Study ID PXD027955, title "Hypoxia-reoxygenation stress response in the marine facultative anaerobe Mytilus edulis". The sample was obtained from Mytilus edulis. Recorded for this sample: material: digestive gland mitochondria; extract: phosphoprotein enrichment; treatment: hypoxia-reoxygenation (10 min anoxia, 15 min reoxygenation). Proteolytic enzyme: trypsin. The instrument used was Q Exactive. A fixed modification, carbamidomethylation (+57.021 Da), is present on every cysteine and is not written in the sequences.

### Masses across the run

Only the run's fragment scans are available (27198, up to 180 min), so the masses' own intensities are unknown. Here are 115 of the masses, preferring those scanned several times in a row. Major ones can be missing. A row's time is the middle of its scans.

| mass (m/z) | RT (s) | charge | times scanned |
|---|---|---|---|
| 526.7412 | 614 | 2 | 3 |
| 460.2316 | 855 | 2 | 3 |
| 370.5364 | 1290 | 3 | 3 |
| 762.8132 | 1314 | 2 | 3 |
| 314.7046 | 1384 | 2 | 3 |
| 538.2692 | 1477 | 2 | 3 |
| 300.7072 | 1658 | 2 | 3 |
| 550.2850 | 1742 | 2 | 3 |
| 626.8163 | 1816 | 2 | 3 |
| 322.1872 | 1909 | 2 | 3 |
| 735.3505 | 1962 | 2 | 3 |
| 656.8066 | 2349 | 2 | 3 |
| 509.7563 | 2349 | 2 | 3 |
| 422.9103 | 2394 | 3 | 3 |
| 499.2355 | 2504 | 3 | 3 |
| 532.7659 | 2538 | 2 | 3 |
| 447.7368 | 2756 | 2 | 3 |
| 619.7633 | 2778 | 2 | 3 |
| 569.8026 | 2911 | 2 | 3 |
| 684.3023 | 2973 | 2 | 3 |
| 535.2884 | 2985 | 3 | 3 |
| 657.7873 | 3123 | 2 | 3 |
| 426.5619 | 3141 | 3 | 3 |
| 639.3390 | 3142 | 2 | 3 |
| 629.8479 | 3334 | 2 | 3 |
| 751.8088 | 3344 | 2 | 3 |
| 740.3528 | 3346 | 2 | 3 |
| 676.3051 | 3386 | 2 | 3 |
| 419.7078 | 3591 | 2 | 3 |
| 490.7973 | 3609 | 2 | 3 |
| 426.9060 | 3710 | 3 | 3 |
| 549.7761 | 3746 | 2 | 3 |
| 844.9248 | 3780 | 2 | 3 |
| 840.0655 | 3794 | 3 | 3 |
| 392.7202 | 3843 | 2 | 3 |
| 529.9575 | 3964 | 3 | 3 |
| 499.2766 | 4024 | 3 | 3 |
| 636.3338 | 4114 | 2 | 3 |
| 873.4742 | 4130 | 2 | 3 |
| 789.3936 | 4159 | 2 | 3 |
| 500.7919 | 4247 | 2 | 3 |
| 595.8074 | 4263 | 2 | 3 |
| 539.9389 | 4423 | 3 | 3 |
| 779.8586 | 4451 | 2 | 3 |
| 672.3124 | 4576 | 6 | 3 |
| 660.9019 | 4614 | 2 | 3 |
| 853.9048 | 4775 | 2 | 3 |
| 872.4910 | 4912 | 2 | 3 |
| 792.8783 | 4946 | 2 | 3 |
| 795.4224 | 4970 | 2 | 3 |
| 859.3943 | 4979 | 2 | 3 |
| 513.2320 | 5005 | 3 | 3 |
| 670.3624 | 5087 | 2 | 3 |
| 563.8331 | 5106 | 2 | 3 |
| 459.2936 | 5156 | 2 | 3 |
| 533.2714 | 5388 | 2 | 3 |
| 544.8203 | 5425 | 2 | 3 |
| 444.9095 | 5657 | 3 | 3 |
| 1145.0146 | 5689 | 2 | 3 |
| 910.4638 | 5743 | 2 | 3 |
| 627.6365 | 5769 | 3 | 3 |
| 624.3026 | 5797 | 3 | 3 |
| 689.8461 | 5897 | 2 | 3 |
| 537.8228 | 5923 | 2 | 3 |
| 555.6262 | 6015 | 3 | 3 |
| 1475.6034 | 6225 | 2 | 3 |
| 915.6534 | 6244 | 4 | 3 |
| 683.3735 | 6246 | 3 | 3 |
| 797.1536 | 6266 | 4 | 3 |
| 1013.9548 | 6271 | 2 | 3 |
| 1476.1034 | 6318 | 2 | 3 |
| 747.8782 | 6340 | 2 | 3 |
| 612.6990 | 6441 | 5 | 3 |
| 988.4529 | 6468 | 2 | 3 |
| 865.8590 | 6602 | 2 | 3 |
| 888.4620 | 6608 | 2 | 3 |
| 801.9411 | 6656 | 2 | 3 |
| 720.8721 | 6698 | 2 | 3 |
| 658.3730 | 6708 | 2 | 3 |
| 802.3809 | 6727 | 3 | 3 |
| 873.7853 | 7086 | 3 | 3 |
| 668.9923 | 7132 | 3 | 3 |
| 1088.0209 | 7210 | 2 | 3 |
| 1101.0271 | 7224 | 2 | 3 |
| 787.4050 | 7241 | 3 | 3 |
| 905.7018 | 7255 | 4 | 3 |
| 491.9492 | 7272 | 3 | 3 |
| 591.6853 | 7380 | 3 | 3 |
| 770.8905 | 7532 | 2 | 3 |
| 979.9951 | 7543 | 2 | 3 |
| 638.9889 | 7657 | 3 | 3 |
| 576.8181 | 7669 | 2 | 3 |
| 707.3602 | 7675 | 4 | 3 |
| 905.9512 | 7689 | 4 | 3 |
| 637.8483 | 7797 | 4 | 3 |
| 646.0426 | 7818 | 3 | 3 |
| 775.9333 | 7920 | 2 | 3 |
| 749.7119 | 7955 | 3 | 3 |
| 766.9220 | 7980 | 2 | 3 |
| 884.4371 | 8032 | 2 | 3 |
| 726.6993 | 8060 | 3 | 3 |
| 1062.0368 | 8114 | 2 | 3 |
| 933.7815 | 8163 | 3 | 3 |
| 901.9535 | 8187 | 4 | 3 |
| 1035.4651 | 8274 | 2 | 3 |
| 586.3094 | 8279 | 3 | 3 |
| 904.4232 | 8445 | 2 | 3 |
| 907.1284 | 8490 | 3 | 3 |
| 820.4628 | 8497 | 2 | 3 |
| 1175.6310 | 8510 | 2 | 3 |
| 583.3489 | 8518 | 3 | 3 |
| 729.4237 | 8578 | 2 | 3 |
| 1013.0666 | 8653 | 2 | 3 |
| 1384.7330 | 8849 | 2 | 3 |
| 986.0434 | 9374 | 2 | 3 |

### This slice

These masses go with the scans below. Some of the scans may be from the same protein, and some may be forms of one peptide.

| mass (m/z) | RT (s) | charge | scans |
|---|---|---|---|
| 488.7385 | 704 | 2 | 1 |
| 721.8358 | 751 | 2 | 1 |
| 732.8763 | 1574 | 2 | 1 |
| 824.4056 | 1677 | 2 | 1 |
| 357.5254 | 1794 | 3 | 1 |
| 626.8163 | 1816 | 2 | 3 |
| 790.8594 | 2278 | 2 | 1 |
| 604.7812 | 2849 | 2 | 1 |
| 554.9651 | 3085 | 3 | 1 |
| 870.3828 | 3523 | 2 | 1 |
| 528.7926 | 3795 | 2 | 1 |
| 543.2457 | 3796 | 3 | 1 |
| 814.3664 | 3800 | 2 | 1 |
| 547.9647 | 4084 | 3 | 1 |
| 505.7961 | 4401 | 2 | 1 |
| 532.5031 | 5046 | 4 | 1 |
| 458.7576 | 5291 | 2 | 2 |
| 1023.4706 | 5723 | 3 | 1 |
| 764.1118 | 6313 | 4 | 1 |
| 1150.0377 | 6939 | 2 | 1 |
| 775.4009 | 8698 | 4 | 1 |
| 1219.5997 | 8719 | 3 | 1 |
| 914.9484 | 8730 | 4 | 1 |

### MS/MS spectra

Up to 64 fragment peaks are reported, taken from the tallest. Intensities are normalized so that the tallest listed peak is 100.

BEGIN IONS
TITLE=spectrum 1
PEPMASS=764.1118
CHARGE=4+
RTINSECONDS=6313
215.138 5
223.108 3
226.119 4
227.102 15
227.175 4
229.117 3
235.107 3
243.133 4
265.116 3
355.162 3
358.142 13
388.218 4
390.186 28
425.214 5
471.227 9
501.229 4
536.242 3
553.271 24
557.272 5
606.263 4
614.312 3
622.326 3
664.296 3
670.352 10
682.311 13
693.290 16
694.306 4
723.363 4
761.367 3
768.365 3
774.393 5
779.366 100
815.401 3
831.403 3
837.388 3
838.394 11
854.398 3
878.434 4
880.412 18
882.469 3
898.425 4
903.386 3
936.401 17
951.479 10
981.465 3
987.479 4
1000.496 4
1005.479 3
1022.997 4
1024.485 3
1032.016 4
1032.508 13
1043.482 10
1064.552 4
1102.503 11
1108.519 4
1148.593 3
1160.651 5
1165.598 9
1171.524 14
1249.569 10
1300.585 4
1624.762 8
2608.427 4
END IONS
Best hit: KAPEMLSTEDFFLDKEGAYTPEQSYR as its M+1 isotope, probability 99%
Source protein: Uncharacterized protein (MEDL_12583, A0A8S3QXK3)
Peak assignments: int. PE at 227.10, int. LD at 229.12, int. AY at 235.11, int. YT at 265.12, int. PEQ at 355.16, int. PEM at 358.14, y6(2+) at 390.19, y3 at 425.21, int. PEML at 471.23, y4-NH3 at 536.24, y4 at 553.27, b5 at 557.27, y5-H2O at 664.30, b6 at 670.35, y5 at 682.31, y6-H2O at 761.37, y6 at 779.37, y7 at 880.41, b9 at 987.48, b18(2+) at 1005.48, y17-H2O(2+) at 1024.49, y8 at 1043.48, b10 at 1102.50, y10 at 1171.52, b11 at 1249.57, y11 at 1300.59, b14 at 1624.76

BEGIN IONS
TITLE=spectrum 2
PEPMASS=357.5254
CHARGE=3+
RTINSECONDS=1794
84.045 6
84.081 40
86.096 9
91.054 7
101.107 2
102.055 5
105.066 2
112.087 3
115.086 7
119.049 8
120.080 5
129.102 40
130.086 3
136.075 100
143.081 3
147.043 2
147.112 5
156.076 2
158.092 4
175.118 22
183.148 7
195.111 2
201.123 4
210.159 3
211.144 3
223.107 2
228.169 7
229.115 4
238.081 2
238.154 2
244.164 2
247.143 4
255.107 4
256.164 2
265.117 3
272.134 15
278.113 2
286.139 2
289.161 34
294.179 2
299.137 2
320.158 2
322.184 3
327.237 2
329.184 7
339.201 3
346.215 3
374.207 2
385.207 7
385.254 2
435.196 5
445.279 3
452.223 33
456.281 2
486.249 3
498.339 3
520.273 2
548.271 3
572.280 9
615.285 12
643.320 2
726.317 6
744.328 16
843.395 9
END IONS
Best hit: VKVEYYNR, probability 99%
Source protein: LMAN1 (MEDL_21313, A0A8S3REJ3)
Peak assignments: E-H2O immonium at 84.05, K-NH3 immonium at 84.08, K immonium at 101.11, E immonium at 102.06, R-NH3 immonium at 112.09, Y immonium at 136.08, y1-NH3 at 158.09, y1 at 175.12, int. VE-CO at 201.12, b2-H2O at 210.16, b2-NH3 at 211.14, b2 at 228.17, int. VE at 229.12, y2-NH3 at 272.13, int. YN at 278.11, y2 at 289.16, b3 at 327.24, y3-NH3 at 435.20, y3 at 452.22, b4 at 456.28, y7(2+) at 486.25, int. KVEY at 520.27, y4 at 615.29, y5-H2O at 726.32, y5 at 744.33, y6 at 843.40

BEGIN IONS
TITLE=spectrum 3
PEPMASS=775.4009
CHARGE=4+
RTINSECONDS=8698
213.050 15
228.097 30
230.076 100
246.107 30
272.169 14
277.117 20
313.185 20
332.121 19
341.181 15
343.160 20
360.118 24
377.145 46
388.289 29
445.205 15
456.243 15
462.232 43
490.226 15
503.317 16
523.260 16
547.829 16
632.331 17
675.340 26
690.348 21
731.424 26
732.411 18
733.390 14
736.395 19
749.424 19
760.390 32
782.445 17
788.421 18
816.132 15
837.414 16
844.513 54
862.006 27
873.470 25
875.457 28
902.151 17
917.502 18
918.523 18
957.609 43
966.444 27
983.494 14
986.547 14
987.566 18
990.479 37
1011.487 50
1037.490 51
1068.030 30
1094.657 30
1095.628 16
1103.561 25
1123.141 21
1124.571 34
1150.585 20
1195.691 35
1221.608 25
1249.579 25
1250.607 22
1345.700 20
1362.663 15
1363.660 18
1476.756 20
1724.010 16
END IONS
Best hit: DNFEM[+15.9949]TVGTNHLGPFLLTHLLLDDLKK as its M+1 isotope, probability 40%; DNFEM[+15.9949]TVGTN[+0.9840]HLGPFLLTHLLLDDLKK, probability 30%; another sequence or form, probability 30%
Source protein: Uncharacterized protein (MEDL_12583, A0A8S3QXK3), if the peptide is right
Peak assignments, taking the likeliest candidate: b2-NH3 at 213.05, b2 at 230.08, b3-NH3 at 360.12, b3 at 377.15, y3 at 388.29, y4 at 503.32, y9(2+) at 547.83, y6 at 731.42, y7 at 844.51, y15(2+) at 862.01, y8 at 957.61, y9 at 1094.66, y20(2+) at 1123.14, y10 at 1195.69

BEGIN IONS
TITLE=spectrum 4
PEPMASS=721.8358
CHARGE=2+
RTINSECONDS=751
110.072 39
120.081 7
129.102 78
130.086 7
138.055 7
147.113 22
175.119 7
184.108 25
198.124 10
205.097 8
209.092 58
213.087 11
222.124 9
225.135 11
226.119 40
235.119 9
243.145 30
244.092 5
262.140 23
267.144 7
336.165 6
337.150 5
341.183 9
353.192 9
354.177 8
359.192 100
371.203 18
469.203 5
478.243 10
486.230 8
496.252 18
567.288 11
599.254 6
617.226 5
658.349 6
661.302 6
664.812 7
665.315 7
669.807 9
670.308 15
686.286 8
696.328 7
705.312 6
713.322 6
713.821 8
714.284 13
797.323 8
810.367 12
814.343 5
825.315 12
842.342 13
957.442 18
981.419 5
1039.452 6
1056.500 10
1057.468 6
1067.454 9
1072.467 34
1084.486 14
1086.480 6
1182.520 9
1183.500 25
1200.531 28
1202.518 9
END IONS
Best hit: NKQDFNEAHPDK, probability 99%
Source protein: LMAN1 (MEDL_21313, A0A8S3REJ3)
Peak assignments: H immonium at 110.07, F immonium at 120.08, y1-H2O at 129.10, y1-NH3 at 130.09, y1 at 147.11, int. PD at 213.09, b2-H2O at 225.14, b2-NH3 at 226.12, int. HP at 235.12, b2 at 243.15, int. QD at 244.09, y2 at 262.14, y3-H2O at 341.18, b3-H2O at 353.19, b3-NH3 at 354.18, y3 at 359.19, b3 at 371.20, b4-NH3 at 469.20, y4-H2O at 478.24, b4 at 486.23, y4 at 496.25, y5 at 567.29, y11(2+) at 664.81, y11(2+) M+1 at 665.32, y6 at 696.33, precursor-NH3(2+) at 713.32, precursor-NH3(2+) M+1 at 713.82, y7 at 810.37, y8 at 957.44, b9-NH3 at 1067.45, y9 at 1072.47, b9 at 1084.49, y10-H2O at 1182.52, y10-NH3 at 1183.50, y10 at 1200.53

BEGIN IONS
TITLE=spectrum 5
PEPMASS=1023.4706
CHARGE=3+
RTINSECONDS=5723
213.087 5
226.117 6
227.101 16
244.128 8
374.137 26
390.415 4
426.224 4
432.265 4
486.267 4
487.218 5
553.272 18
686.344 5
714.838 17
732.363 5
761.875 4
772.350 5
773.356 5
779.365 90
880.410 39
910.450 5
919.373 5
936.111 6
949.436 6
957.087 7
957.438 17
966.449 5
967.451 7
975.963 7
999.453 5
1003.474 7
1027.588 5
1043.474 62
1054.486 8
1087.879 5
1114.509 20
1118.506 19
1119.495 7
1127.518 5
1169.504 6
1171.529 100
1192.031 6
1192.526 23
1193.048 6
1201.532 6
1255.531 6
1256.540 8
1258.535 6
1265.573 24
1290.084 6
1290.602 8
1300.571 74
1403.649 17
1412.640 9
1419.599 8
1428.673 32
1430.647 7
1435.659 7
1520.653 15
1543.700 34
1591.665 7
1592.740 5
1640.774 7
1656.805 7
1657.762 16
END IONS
Best hit: KAPEM[+15.9949]LSTEDFFLDKEGAYTPEQSYR, probability 90%
Source protein: Uncharacterized protein (MEDL_12583, A0A8S3QXK3)
Peak assignments: int. PE at 227.10, int. DK at 244.13, int. PEM[+15.9949] at 374.14, int. PEM[+15.9949]L at 487.22, y4 at 553.27, b6 at 686.34, y12(2+) at 714.84, y13(2+) at 772.35, y6 at 779.37, y7 at 880.41, b16(2+) at 949.44, y16-NH3(2+) at 967.45, y16(2+) at 975.96, b9 at 1003.47, y8 at 1043.47, y9 at 1114.51, b10 at 1118.51, y10 at 1171.53, y20(2+) at 1192.03, b11 at 1265.57, y11 at 1300.57, b12 at 1412.64, y12 at 1428.67, y13 at 1543.70, b14 at 1640.77, y14 at 1656.81

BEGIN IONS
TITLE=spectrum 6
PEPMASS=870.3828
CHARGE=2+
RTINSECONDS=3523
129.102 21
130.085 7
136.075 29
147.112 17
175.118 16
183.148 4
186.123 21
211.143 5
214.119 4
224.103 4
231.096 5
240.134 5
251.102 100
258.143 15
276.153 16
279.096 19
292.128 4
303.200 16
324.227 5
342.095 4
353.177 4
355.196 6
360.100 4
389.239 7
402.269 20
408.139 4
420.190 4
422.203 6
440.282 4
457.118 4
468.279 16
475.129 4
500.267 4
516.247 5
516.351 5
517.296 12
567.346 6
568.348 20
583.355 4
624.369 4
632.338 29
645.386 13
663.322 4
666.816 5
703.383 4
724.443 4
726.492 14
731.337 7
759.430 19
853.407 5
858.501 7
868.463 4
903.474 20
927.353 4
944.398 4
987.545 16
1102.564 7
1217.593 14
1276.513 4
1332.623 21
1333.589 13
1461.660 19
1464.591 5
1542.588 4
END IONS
Best hit: NVDGEEYDNAPLM[+15.9949]QK as its M+1 isotope, probability 75%; another sequence or form, probability 25%
Source protein: chitin synthase (MEDL_31899, A0A8S3SGY3), if the peptide is right
Peak assignments: y1-H2O at 129.10, y1-NH3 at 130.09, Y immonium at 136.08, y1 at 147.11, a2 at 186.12, b2 at 214.12, y2-NH3 at 258.14, y3 at 422.20, y5 at 632.34, y6 at 703.38, b13 at 1464.59

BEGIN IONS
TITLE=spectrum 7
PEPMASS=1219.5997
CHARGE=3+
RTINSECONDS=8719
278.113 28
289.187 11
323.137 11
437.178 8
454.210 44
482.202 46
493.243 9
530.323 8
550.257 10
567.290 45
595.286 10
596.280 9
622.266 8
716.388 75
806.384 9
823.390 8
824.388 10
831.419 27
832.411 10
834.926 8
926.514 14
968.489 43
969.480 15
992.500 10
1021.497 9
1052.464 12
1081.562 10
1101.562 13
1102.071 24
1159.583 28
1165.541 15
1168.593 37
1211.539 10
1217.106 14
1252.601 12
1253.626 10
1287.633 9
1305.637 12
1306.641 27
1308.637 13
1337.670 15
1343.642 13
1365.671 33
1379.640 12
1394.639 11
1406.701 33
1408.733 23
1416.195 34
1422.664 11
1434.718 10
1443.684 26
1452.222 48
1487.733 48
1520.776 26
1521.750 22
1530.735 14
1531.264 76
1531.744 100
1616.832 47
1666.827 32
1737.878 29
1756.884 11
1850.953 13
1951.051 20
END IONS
Best hit: GGYFGISAATGGLADDHDVLAFLTHSLHDGEQLAAK as its M+2 isotope, probability 99%
Source protein: a variant or close relative of LMAN1 (MEDL_21313, A0A8S3REJ3)
Peak assignments: b3 at 278.11, y3 at 289.19, a5 at 454.21, b5 at 482.20, y5 at 530.32, a6 at 567.29, b6 at 595.29, y7 at 716.39, b9-H2O at 806.38, b9 at 824.39, y8 at 831.42, y9 at 968.49, y10 at 1081.56, y20(2+) at 1101.56, y20(2+) M+1 at 1102.07, y11 at 1168.59, b26(2+) at 1287.63, y12 at 1305.64, y12 M+1 at 1306.64, y24(2+) at 1308.64, y26(2+) at 1365.67, y13 at 1406.70, y27(2+) at 1416.20, y30-H2O(2+) at 1521.75, y30(2+) at 1530.74, y15 at 1666.83, y16 at 1737.88, y17 at 1850.95

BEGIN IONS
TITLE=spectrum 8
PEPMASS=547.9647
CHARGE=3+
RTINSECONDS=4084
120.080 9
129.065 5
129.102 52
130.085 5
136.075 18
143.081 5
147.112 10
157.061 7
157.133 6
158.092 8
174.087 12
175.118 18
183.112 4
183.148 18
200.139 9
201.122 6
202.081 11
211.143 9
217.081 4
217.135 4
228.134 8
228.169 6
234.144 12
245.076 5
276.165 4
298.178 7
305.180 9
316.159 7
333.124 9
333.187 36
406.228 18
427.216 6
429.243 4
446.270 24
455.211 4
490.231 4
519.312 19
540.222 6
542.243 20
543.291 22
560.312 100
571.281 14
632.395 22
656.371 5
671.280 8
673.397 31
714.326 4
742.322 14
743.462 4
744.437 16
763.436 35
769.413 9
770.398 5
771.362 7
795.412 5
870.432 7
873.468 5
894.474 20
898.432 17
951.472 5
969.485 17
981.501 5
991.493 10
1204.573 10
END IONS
Best hit: VKPLSEDEALNLGTR, probability 95%
Source protein: OPA3 (MEDL_53093, A0A8S3UA12)
Peak assignments: y1-NH3 at 158.09, y1 at 175.12, int. LS-H2O at 183.11, int. LN-CO at 200.14, int. LS at 201.12, b2-NH3 at 211.14, int. SE at 217.08, int. LN at 228.13, b2 at 228.17, int. ED at 245.08, y2 at 276.17, y3-NH3 at 316.16, y3 at 333.19, int. PLSE at 427.22, y4-NH3 at 429.24, y4 at 446.27, int. PLSED at 542.24, y5-NH3 at 543.29, y5 at 560.31, y6-NH3 at 656.37, y6 at 673.40, y7 at 744.44, b7 at 769.41, y8 at 873.47, b9-H2O at 951.47, b9 at 969.49, y11 at 1204.57

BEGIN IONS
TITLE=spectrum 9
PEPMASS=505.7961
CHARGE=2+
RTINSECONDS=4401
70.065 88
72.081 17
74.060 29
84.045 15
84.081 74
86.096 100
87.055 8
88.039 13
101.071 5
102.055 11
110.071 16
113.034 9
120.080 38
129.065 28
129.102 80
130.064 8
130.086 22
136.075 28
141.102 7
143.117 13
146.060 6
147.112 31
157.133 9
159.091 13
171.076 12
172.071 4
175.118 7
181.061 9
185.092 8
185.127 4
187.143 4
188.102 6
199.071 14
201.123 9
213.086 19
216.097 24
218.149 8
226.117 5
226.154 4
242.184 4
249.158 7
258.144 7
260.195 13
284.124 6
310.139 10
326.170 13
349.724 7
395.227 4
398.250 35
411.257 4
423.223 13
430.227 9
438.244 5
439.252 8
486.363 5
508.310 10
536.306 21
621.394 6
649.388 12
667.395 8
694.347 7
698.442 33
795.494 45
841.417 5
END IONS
Best hit: TNPPDLLLK, probability 99%
Source protein: GPR139 (MEDL_64459, A0A8S3V6C1)
Peak assignments: P immonium at 70.07, a1 at 74.06, K-NH3 immonium at 84.08, L/I immonium at 86.10, N immonium at 87.06, D immonium at 88.04, y1-H2O at 129.10, y1-NH3 at 130.09, y1 at 147.11, int. PD-CO at 185.09, a2 at 188.10, b2-NH3 at 199.07, int. PD at 213.09, b2 at 216.10, y2-H2O at 242.18, y2 at 260.20, int. PPD at 310.14, int. PDL at 326.17, y6(2+) at 349.72, y7(2+) at 398.25, int. PPDL at 423.22, int. PDLL at 439.25, y4 at 486.36, int. PPDLL at 536.31, int. PPDLLL at 649.39, y6 at 698.44, y7 at 795.49

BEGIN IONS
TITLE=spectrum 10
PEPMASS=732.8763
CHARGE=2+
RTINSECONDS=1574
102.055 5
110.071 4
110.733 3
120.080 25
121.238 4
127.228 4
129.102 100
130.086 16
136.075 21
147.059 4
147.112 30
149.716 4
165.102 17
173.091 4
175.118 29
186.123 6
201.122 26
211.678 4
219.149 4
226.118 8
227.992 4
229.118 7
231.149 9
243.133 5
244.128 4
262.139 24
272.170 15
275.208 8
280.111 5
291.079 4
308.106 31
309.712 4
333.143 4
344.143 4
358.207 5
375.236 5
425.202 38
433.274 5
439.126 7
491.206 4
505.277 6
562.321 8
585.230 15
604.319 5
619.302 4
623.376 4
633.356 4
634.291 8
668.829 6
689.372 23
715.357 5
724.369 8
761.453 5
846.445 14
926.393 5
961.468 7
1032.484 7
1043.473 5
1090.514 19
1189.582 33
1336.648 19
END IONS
Best hit: KFVEDFHETGKK, probability 99%
Source protein: Uncharacterized protein (MEDL_12583, A0A8S3QXK3)
Peak assignments: E immonium at 102.06, H immonium at 110.07, F immonium at 120.08, y1-H2O at 129.10, y1-NH3 at 130.09, y1 at 147.11, y2 at 275.21, int. VED at 344.14, b3-NH3 at 358.21, b3 at 375.24, y4 at 433.27, y5 at 562.32, b5 at 619.30, y11(2+) at 668.83, precursor-NH3(2+) at 724.37, y7 at 846.45, y8 at 961.47, b8 at 1032.48, y9 at 1090.51, y10 at 1189.58, y11 at 1336.65

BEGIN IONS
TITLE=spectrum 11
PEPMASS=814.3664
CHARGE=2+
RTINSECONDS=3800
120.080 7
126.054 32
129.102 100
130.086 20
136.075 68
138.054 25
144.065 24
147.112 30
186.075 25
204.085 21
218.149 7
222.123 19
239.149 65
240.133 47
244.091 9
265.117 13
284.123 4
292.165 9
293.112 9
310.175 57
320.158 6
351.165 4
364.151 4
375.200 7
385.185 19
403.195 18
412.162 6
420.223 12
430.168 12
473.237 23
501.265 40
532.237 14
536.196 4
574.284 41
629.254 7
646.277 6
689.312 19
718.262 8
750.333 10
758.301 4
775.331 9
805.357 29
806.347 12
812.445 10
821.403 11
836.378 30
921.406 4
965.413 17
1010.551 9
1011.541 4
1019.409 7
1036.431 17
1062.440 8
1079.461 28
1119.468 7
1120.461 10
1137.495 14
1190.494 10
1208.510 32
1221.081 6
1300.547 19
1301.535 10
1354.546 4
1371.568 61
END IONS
Best hit: QKYENEFDTYYK, probability 99%
Source protein: a variant or close relative of LMAN1 (MEDL_21313, A0A8S3REJ3)
Peak assignments: F immonium at 120.08, y1-H2O at 129.10, y1-NH3 at 130.09, Y immonium at 136.08, y1 at 147.11, b2-H2O at 239.15, b2-NH3 at 240.13, int. EN at 244.09, int. TY at 265.12, y2-H2O at 292.17, int. YE at 293.11, y2 at 310.18, int. FDT at 364.15, b3-NH3 at 403.20, b3 at 420.22, y3 at 473.24, b4-NH3 at 532.24, int. YENE at 536.20, y4 at 574.28, b5-NH3 at 646.28, y5 at 689.31, y11(2+) at 750.33, precursor-H2O(2+) at 805.36, y6 at 836.38, b7-H2O at 921.41, y7 at 965.41, b8-H2O at 1036.43, y8-NH3 at 1062.44, y8 at 1079.46, y9-H2O at 1190.49, y9 at 1208.51, b10-H2O at 1300.55, b10-NH3 at 1301.54, y10-NH3 at 1354.55, y10 at 1371.57

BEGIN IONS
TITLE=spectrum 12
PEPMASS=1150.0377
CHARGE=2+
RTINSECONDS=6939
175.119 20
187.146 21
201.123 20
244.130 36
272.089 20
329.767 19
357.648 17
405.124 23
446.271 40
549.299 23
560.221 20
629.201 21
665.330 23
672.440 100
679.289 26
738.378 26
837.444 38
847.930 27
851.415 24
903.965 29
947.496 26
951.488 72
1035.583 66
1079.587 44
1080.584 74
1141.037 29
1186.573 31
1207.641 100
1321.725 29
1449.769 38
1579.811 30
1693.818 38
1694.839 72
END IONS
Best hit: SSDDSLDEELQKNVYELSAR as its M+1 isotope, probability 99%
Source protein: Uncharacterized protein (MEDL_12583, A0A8S3QXK3)
Peak assignments: y1 at 175.12, int. SL at 201.12, b3-H2O at 272.09, b4 at 405.12, y4 at 446.27, y6 at 738.38, y7 at 837.44, y15(2+) at 903.97, y8 at 951.49, y9 at 1079.59, y9 M+1 at 1080.58, y10 at 1207.64, y12 at 1449.77

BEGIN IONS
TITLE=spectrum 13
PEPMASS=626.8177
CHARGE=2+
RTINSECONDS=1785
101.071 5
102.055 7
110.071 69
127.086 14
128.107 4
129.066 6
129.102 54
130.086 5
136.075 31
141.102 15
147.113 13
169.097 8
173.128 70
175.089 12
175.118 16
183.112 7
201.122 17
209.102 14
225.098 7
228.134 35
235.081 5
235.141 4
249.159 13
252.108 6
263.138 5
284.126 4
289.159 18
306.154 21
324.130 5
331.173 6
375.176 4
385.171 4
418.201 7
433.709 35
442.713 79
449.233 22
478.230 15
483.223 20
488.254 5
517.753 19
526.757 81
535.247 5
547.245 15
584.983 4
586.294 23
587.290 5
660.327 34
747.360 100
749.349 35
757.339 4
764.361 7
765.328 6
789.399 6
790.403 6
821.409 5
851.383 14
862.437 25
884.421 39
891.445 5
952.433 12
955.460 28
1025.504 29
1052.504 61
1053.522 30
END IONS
Best hit: SIPAHSLEEGGR, probability 99%
Source protein: Uncharacterized protein (MEDL_12583, A0A8S3QXK3)
Peak assignments: E immonium at 102.06, H immonium at 110.07, int. PA-CO at 141.10, int. PA at 169.10, a2 at 173.13, y1 at 175.12, b2-H2O at 183.11, b2 at 201.12, int. AH at 209.10, int. HS at 225.10, y3 at 289.16, int. PAH at 306.15, y4 at 418.20, y8-H2O(2+) at 433.71, y8(2+) at 442.71, y9(2+) at 478.23, b5-H2O at 488.25, y10-H2O(2+) at 517.75, y10(2+) at 526.76, y5 at 547.25, y6 at 660.33, y7 at 747.36, y8 at 884.42, y9 at 955.46, y10 at 1052.50

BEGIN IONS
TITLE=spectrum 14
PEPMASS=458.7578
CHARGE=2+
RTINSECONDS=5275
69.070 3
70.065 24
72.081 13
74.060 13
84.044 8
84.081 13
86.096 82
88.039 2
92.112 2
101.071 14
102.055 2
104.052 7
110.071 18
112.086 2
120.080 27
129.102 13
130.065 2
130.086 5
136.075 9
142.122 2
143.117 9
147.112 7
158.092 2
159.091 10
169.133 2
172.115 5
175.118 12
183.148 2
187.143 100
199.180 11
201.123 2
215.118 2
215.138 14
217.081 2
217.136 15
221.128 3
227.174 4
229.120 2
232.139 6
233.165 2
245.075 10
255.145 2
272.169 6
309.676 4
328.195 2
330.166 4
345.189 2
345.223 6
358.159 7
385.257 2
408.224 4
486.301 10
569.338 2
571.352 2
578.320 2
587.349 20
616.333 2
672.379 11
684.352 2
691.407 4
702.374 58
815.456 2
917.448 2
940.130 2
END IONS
Best hit: TLDELLGR, probability 99%
Source protein: LMAN1 (MEDL_21313, A0A8S3REJ3)
Peak assignments: a1 at 74.06, E-H2O immonium at 84.04, L/I immonium at 86.10, D immonium at 88.04, E immonium at 102.06, R-NH3 immonium at 112.09, y1-NH3 at 158.09, y1 at 175.12, a2 at 187.14, int. LL-CO at 199.18, b2 at 215.14, int. DE-CO at 217.08, int. LL at 227.17, y2 at 232.14, int. DE at 245.08, y3-NH3 at 328.20, b3 at 330.17, y3 at 345.22, int. LDE at 358.16, y5-H2O at 569.34, y5 at 587.35, y6 at 702.37, y7 at 815.46

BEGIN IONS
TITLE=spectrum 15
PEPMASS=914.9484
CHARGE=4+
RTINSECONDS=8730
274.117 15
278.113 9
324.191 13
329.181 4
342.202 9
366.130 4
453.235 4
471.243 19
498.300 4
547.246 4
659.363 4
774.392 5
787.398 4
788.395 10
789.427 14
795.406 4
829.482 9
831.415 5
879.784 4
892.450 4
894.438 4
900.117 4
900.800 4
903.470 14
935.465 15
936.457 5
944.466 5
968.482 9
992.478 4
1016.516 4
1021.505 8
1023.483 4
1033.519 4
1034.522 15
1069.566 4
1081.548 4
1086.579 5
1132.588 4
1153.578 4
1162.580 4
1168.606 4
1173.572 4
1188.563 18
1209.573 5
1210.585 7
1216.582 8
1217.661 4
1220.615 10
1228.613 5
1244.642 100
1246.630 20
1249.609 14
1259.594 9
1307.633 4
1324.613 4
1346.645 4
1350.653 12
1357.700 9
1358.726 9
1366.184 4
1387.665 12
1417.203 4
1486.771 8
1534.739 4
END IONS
Best hit: GGYFGISAATGGLADDHDVLAFLTHSLHDGEQLAAK as its M+2 isotope, probability 60%; another sequence or form, probability 40%
Source protein: a variant or close relative of LMAN1 (MEDL_21313, A0A8S3REJ3), if the peptide is right
Peak assignments: b3 at 278.11, y6 at 659.36, y8 at 831.42, y27(3+) at 944.47, y9 at 968.48, y10 at 1081.55, y11 at 1168.61, y22(2+) at 1216.58

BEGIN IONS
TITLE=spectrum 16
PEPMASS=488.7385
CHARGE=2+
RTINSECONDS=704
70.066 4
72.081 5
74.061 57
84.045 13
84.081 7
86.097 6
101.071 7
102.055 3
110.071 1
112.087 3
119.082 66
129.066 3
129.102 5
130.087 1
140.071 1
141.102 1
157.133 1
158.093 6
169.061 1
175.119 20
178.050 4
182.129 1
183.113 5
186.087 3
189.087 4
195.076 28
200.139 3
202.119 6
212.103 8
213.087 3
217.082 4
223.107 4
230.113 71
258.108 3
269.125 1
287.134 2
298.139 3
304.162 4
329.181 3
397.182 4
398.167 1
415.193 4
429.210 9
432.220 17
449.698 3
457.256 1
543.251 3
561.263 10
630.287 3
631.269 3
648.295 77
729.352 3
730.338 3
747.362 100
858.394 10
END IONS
Best hit: TQVSEQER, probability 99%
Source protein: LMAN1 (MEDL_21313, A0A8S3REJ3)
Peak assignments: V immonium at 72.08, a1 at 74.06, E-H2O immonium at 84.05, Q immonium at 101.07, E immonium at 102.06, R-NH3 immonium at 112.09, y1-NH3 at 158.09, y1 at 175.12, int. SE-CO at 189.09, a2 at 202.12, b2-H2O at 212.10, b2-NH3 at 213.09, int. SE at 217.08, b2 at 230.11, int. EQ at 258.11, y2-NH3 at 287.13, y2 at 304.16, b3 at 329.18, y3-NH3 at 415.19, y7-H2O(2+) at 429.21, y3 at 432.22, y4-H2O at 543.25, y4 at 561.26, y5-H2O at 630.29, y5-NH3 at 631.27, y5 at 648.30, y6-H2O at 729.35, y6-NH3 at 730.34, y6 at 747.36, y7-NH3 at 858.39

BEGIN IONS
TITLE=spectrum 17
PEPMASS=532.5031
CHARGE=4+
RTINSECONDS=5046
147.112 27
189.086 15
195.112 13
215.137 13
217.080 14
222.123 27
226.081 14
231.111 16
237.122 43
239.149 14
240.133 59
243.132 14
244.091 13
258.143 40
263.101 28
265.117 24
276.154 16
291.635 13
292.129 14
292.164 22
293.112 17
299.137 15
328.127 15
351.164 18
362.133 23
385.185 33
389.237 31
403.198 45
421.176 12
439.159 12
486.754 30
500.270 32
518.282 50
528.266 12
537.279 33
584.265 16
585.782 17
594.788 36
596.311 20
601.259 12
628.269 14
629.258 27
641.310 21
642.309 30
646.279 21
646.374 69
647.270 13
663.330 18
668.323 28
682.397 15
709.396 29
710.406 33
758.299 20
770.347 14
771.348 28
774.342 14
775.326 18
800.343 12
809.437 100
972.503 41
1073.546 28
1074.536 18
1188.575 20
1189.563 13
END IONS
Compared with scan 11, the neutral mass is about 499.27 Da heavier. Recurring here: that scan's y1. Shifted by that mass: scan 11's y2 to 809.44 (y6 here), y3 to 972.50 (y7 here), y4 to 1073.55 (y8 here), y5 to 1188.58 (y9 here).
Best hit: QKYENEFDTYYKELEK, probability 99%
Source protein: a variant or close relative of LMAN1 (MEDL_21313, A0A8S3REJ3)
Peak assignments: y1 at 147.11, int. DT-CO at 189.09, int. EL-CO at 215.14, int. DT at 217.08, int. EN-H2O at 226.08, int. TY-CO at 237.12, b2-H2O at 239.15, b2-NH3 at 240.13, int. EL at 243.13, int. EN at 244.09, y2-H2O at 258.14, int. FD at 263.10, int. TY at 265.12, y2 at 276.15, int. KY at 292.16, int. YE at 293.11, y3 at 389.24, b3-NH3 at 403.20, y7(2+) at 486.75, y4-H2O at 500.27, y4 at 518.28, y8-H2O(2+) at 528.27, y8(2+) at 537.28, int. YYKE at 584.27, y9-H2O(2+) at 585.78, y9(2+) at 594.79, b5-NH3 at 646.28, y5 at 646.37, y10(2+) at 668.32, b6-H2O at 774.34, b6-NH3 at 775.33, y6 at 809.44, y7 at 972.50, y8 at 1073.55, y9 at 1188.58

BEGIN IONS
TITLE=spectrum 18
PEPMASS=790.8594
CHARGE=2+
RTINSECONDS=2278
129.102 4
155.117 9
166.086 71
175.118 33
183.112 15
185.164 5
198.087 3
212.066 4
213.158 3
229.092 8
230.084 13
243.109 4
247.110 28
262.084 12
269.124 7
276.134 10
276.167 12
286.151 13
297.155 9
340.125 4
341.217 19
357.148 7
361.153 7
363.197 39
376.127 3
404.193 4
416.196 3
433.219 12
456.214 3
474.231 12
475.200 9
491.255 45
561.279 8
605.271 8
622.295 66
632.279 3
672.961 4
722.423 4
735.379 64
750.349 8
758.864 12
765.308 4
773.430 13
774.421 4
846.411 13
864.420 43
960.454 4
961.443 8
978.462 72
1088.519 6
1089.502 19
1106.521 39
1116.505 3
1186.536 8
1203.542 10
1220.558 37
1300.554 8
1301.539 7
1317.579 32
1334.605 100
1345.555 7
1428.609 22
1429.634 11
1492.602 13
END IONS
Best hit: VM[+15.9949]NNQNELMQSTR, probability 99%
Source protein: a variant or close relative of LMAN1 (MEDL_21313, A0A8S3REJ3)
Peak assignments: y1 at 175.12, b2-CH4SO at 183.11, int. NN at 229.09, int. NQ at 243.11, b2 at 247.11, int. M[+15.9949]N at 262.08, y2 at 276.17, b3-CH4SO at 297.16, int. NNQ at 357.15, b3 at 361.15, y3 at 363.20, int. M[+15.9949]NN at 376.13, y4-NH3 at 474.23, b4 at 475.20, y4 at 491.26, y5-NH3 at 605.27, y5 at 622.30, y6 at 735.38, precursor-CH4SO(2+) at 758.86, y7-H2O at 846.41, y7 at 864.42, y8-H2O at 960.45, y8-NH3 at 961.44, y8 at 978.46, y9-H2O at 1088.52, y9-NH3 at 1089.50, y9 at 1106.52, y10-NH3 at 1203.54, y10 at 1220.56, y11-NH3 at 1317.58, y11 at 1334.61

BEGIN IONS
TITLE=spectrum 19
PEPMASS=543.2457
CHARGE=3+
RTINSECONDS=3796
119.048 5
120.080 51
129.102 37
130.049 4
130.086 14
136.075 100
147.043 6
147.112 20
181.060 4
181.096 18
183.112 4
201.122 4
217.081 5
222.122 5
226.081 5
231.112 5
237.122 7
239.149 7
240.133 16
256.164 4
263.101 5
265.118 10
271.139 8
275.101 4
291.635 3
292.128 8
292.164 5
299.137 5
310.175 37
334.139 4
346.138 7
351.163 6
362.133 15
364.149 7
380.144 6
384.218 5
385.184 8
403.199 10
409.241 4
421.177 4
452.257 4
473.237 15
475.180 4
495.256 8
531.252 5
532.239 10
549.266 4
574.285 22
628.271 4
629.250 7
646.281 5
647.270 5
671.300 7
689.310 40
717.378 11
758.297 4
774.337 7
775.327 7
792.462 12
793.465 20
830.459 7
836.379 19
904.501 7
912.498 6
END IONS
The same neutral mass as scan 11, at another charge and at about the same time. The peaks in common include that scan's y1, y2, y3, y4, y5 and y6.
Best hit: QKYENEFDTYYK, probability 99%
Source protein: a variant or close relative of LMAN1 (MEDL_21313, A0A8S3REJ3)
Peak assignments: b2-H2O(2+) at 120.08, y1-H2O at 129.10, y1-NH3 at 130.09, Y immonium at 136.08, y1 at 147.11, int. DT at 217.08, y3(2+) at 237.12, b2-H2O at 239.15, b2-NH3 at 240.13, int. FD at 263.10, int. TY at 265.12, y2-H2O at 292.16, y2 at 310.18, int. FDT-H2O at 346.14, int. DTY-H2O at 362.13, int. FDT at 364.15, int. DTY at 380.14, b3-NH3 at 403.20, y3 at 473.24, b4-H2O at 531.25, b4-NH3 at 532.24, b4 at 549.27, y4 at 574.29, b5-NH3 at 646.28, y5-H2O at 671.30, y5 at 689.31, b6-H2O at 774.34, b6-NH3 at 775.33, y6 at 836.38

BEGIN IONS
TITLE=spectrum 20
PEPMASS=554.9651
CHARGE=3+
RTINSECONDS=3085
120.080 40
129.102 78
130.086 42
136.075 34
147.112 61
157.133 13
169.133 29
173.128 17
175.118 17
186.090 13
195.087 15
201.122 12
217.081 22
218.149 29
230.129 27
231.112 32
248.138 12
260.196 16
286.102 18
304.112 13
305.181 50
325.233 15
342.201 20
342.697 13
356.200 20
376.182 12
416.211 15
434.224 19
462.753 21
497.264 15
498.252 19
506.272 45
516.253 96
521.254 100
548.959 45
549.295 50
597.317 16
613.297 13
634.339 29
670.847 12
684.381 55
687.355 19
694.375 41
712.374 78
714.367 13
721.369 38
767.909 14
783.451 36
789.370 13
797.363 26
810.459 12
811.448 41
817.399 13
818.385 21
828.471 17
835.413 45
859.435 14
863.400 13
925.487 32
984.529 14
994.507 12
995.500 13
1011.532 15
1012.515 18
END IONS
Best hit: QFTRPVVNSLSESAK, probability 99%
Source protein: OPA3 (MEDL_53093, A0A8S3UA12)
Peak assignments: F immonium at 120.08, y1-H2O at 129.10, y1-NH3 at 130.09, y1 at 147.11, y2-NH3 at 201.12, int. SE at 217.08, y2 at 218.15, a2 at 248.14, int. SES-H2O at 286.10, int. SES at 304.11, y3 at 305.18, b6-H2O(2+) at 356.20, y4-H2O at 416.21, y4 at 434.22, b8-H2O(2+) at 462.75, b9-H2O(2+) at 506.27, b4-NH3 at 516.25, y5 at 521.25, precursor-H2O(3+) at 548.96, precursor-H2O(3+) M+1 at 549.30, y6 at 634.34, b12-H2O(2+) at 670.85, y13(2+) at 694.38, b6-NH3 at 712.37, b13-H2O(2+) at 714.37, y7 at 721.37, y14(2+) at 767.91, b7-H2O at 810.46, b7-NH3 at 811.45, y8-H2O at 817.40, y8-NH3 at 818.39, b7 at 828.47, y8 at 835.41, b8-NH3 at 925.49, b9-H2O at 1011.53, b9-NH3 at 1012.52

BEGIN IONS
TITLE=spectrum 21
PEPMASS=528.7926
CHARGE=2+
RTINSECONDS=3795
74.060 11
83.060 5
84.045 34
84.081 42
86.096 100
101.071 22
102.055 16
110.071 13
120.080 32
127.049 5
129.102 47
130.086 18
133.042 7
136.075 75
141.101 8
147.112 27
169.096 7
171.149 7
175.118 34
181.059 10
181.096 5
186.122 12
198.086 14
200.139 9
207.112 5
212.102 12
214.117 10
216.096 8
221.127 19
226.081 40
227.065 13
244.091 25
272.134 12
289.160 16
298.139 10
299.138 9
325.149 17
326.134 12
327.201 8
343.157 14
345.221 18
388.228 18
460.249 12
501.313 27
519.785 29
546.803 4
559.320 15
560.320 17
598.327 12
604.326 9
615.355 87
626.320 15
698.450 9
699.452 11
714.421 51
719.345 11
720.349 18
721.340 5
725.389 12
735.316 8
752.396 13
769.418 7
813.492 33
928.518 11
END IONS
Best hit: QDVVNLVNR, probability 99%
Source protein: LMAN1 (MEDL_21313, A0A8S3REJ3)
Peak assignments: Q-NH3 immonium at 84.05, L/I immonium at 86.10, a1 at 101.07, y1 at 175.12, int. VN-CO at 186.12, int. VN at 214.12, a2 at 216.10, b2-H2O at 226.08, b2-NH3 at 227.07, b2 at 244.09, y2-NH3 at 272.13, y2 at 289.16, b3-H2O at 325.15, b3-NH3 at 326.13, int. VNL at 327.20, b3 at 343.16, y3 at 388.23, y4 at 501.31, precursor-H2O(2+) at 519.79, y5-NH3 at 598.33, y5 at 615.36, y6 at 714.42, y7 at 813.49, y8 at 928.52

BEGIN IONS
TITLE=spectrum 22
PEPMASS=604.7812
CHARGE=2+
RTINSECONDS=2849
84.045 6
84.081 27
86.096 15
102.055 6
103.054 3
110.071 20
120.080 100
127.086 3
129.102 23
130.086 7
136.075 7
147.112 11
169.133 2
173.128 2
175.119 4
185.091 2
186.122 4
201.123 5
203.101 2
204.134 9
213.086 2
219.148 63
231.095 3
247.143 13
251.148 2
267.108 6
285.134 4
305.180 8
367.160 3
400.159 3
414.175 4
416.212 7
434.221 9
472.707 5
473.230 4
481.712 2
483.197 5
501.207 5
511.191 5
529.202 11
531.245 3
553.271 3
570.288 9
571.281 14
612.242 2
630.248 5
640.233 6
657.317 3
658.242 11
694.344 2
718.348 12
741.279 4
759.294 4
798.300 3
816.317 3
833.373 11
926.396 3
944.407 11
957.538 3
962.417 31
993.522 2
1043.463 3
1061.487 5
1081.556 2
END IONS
Best hit: FVEDFHETGK, probability 99%
Source protein: Uncharacterized protein (MEDL_12583, A0A8S3QXK3)
Peak assignments: E-H2O immonium at 84.05, K-NH3 immonium at 84.08, E immonium at 102.06, H immonium at 110.07, F immonium at 120.08, y1-H2O at 129.10, y1-NH3 at 130.09, y1 at 147.11, y2-H2O at 186.12, int. ET-CO at 203.10, y2 at 204.13, int. ET-H2O at 213.09, a2 at 219.15, int. ET at 231.10, b2 at 247.14, int. HE at 267.11, int. FH at 285.13, y3 at 305.18, int. DFH at 400.16, int. FHE at 414.18, y4-H2O at 416.21, y4 at 434.22, y8-H2O(2+) at 472.71, y8(2+) at 481.71, int. EDFH at 529.20, y9(2+) at 531.25, y5-H2O at 553.27, y5 at 571.28, y6 at 718.35, y7 at 833.37, y8-H2O at 944.41, y8 at 962.42, y9 at 1061.49

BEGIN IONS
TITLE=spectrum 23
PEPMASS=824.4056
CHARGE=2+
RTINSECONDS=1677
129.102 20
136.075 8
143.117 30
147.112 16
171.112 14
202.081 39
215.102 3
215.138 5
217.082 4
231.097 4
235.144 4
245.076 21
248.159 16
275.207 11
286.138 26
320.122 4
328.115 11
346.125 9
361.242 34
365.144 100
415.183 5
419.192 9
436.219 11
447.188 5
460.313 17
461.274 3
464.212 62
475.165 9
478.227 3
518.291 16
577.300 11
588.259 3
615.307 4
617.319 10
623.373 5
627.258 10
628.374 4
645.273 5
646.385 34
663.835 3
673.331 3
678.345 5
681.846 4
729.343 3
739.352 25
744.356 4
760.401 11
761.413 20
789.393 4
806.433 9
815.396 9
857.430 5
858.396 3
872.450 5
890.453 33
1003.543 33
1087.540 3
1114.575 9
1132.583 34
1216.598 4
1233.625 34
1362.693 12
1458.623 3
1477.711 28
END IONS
Best hit: AVDETEIEDKGGEKK, probability 99%
Source protein: Uncharacterized protein (MEDL_12583, A0A8S3QXK3)
Peak assignments: y1-H2O at 129.10, a2 at 143.12, y1 at 147.11, b2 at 171.11, int. VD at 215.10, int. DE-CO at 217.08, int. ET at 231.10, int. DE at 245.08, y2 at 275.21, b3 at 286.14, int. DET-H2O at 328.12, int. DET at 346.13, b4 at 415.18, y4 at 461.27, int. DETE at 475.17, y5 at 518.29, y11(2+) at 617.32, b6-H2O at 627.26, y6-H2O at 628.37, b6 at 645.27, y6 at 646.39, y12-NH3(2+) at 673.33, y12(2+) at 681.85, y13(2+) at 739.35, y7 at 761.41, precursor-H2O(2+) at 815.40, y8-H2O at 872.45, y8 at 890.45, y9 at 1003.54, y10-H2O at 1114.58, y10 at 1132.58, y11-NH3 at 1216.60, y11 at 1233.63, y12 at 1362.69, y13 at 1477.71

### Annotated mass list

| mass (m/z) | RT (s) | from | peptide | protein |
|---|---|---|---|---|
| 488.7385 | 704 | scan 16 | TQVSEQER | LMAN1 (A0A8S3REJ3) |
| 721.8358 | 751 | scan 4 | NKQDFNEAHPDK | LMAN1 (A0A8S3REJ3) |
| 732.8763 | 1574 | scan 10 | KFVEDFHETGKK | Uncharacterized protein (A0A8S3QXK3) |
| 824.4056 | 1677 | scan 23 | AVDETEIEDKGGEKK | Uncharacterized protein (A0A8S3QXK3) |
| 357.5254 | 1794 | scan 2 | VKVEYYNR | LMAN1 (A0A8S3REJ3) |
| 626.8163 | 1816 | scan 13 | SIPAHSLEEGGR | Uncharacterized protein (A0A8S3QXK3) |
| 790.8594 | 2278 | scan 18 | VM[+15.9949]NNQNELMQSTR | a variant or close relative of LMAN1 (A0A8S3REJ3) |
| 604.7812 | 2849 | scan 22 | FVEDFHETGK | Uncharacterized protein (A0A8S3QXK3) |
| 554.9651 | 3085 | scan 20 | QFTRPVVNSLSESAK | OPA3 (A0A8S3UA12) |
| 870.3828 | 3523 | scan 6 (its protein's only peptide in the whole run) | NVDGEEYDNAPLM[+15.9949]QK as its M+1 isotope (uncertain) | chitin synthase (A0A8S3SGY3), if the peptide is right (rests on one peptide) |
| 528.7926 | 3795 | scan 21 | QDVVNLVNR | LMAN1 (A0A8S3REJ3) |
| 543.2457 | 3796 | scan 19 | QKYENEFDTYYK | a variant or close relative of LMAN1 (A0A8S3REJ3) |
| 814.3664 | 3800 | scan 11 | QKYENEFDTYYK | a variant or close relative of LMAN1 (A0A8S3REJ3) |
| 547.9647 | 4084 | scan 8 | VKPLSEDEALNLGTR | OPA3 (A0A8S3UA12) |
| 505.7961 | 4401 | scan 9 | TNPPDLLLK | GPR139 (A0A8S3V6C1) |
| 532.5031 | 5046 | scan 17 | QKYENEFDTYYKELEK | a variant or close relative of LMAN1 (A0A8S3REJ3) |
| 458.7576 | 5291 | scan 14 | TLDELLGR | LMAN1 (A0A8S3REJ3) |
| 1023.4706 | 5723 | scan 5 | KAPEM[+15.9949]LSTEDFFLDKEGAYTPEQSYR | Uncharacterized protein (A0A8S3QXK3) |
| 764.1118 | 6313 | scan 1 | KAPEMLSTEDFFLDKEGAYTPEQSYR as its M+1 isotope | Uncharacterized protein (A0A8S3QXK3) |
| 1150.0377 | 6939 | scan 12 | SSDDSLDEELQKNVYELSAR as its M+1 isotope | Uncharacterized protein (A0A8S3QXK3) |
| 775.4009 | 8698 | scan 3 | DNFEM[+15.9949]TVGTNHLGPFLLTHLLLDDLKK as its M+1 isotope (only a guess) | Uncharacterized protein (A0A8S3QXK3), if the peptide is right |
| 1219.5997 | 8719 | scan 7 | GGYFGISAATGGLADDHDVLAFLTHSLHDGEQLAAK as its M+2 isotope | a variant or close relative of LMAN1 (A0A8S3REJ3) |
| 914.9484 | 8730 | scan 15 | GGYFGISAATGGLADDHDVLAFLTHSLHDGEQLAAK as its M+2 isotope (uncertain) | a variant or close relative of LMAN1 (A0A8S3REJ3), if the peptide is right |

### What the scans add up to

- Scans 1, 5, 10, 12, 13, 22 and 23: 6 peptides of Uncharacterized protein (MEDL_12583, A0A8S3QXK3). These scans cover residues 85-96, 168-193, 256-267, 294-313 and 346-360 of its 446 residues. Scan 3 may belong here too.
- Scans 2, 4, 7, 11, 14, 16, 17, 18, 19 and 21: 9 peptides of LMAN1 (MEDL_21313, A0A8S3REJ3) or of its close relatives. Scan 15 may belong here too.
- Scans 8 and 20: 2 peptides of OPA3 (MEDL_53093, A0A8S3UA12). These scans cover residues 14-28 and 64-78 of its 163 residues.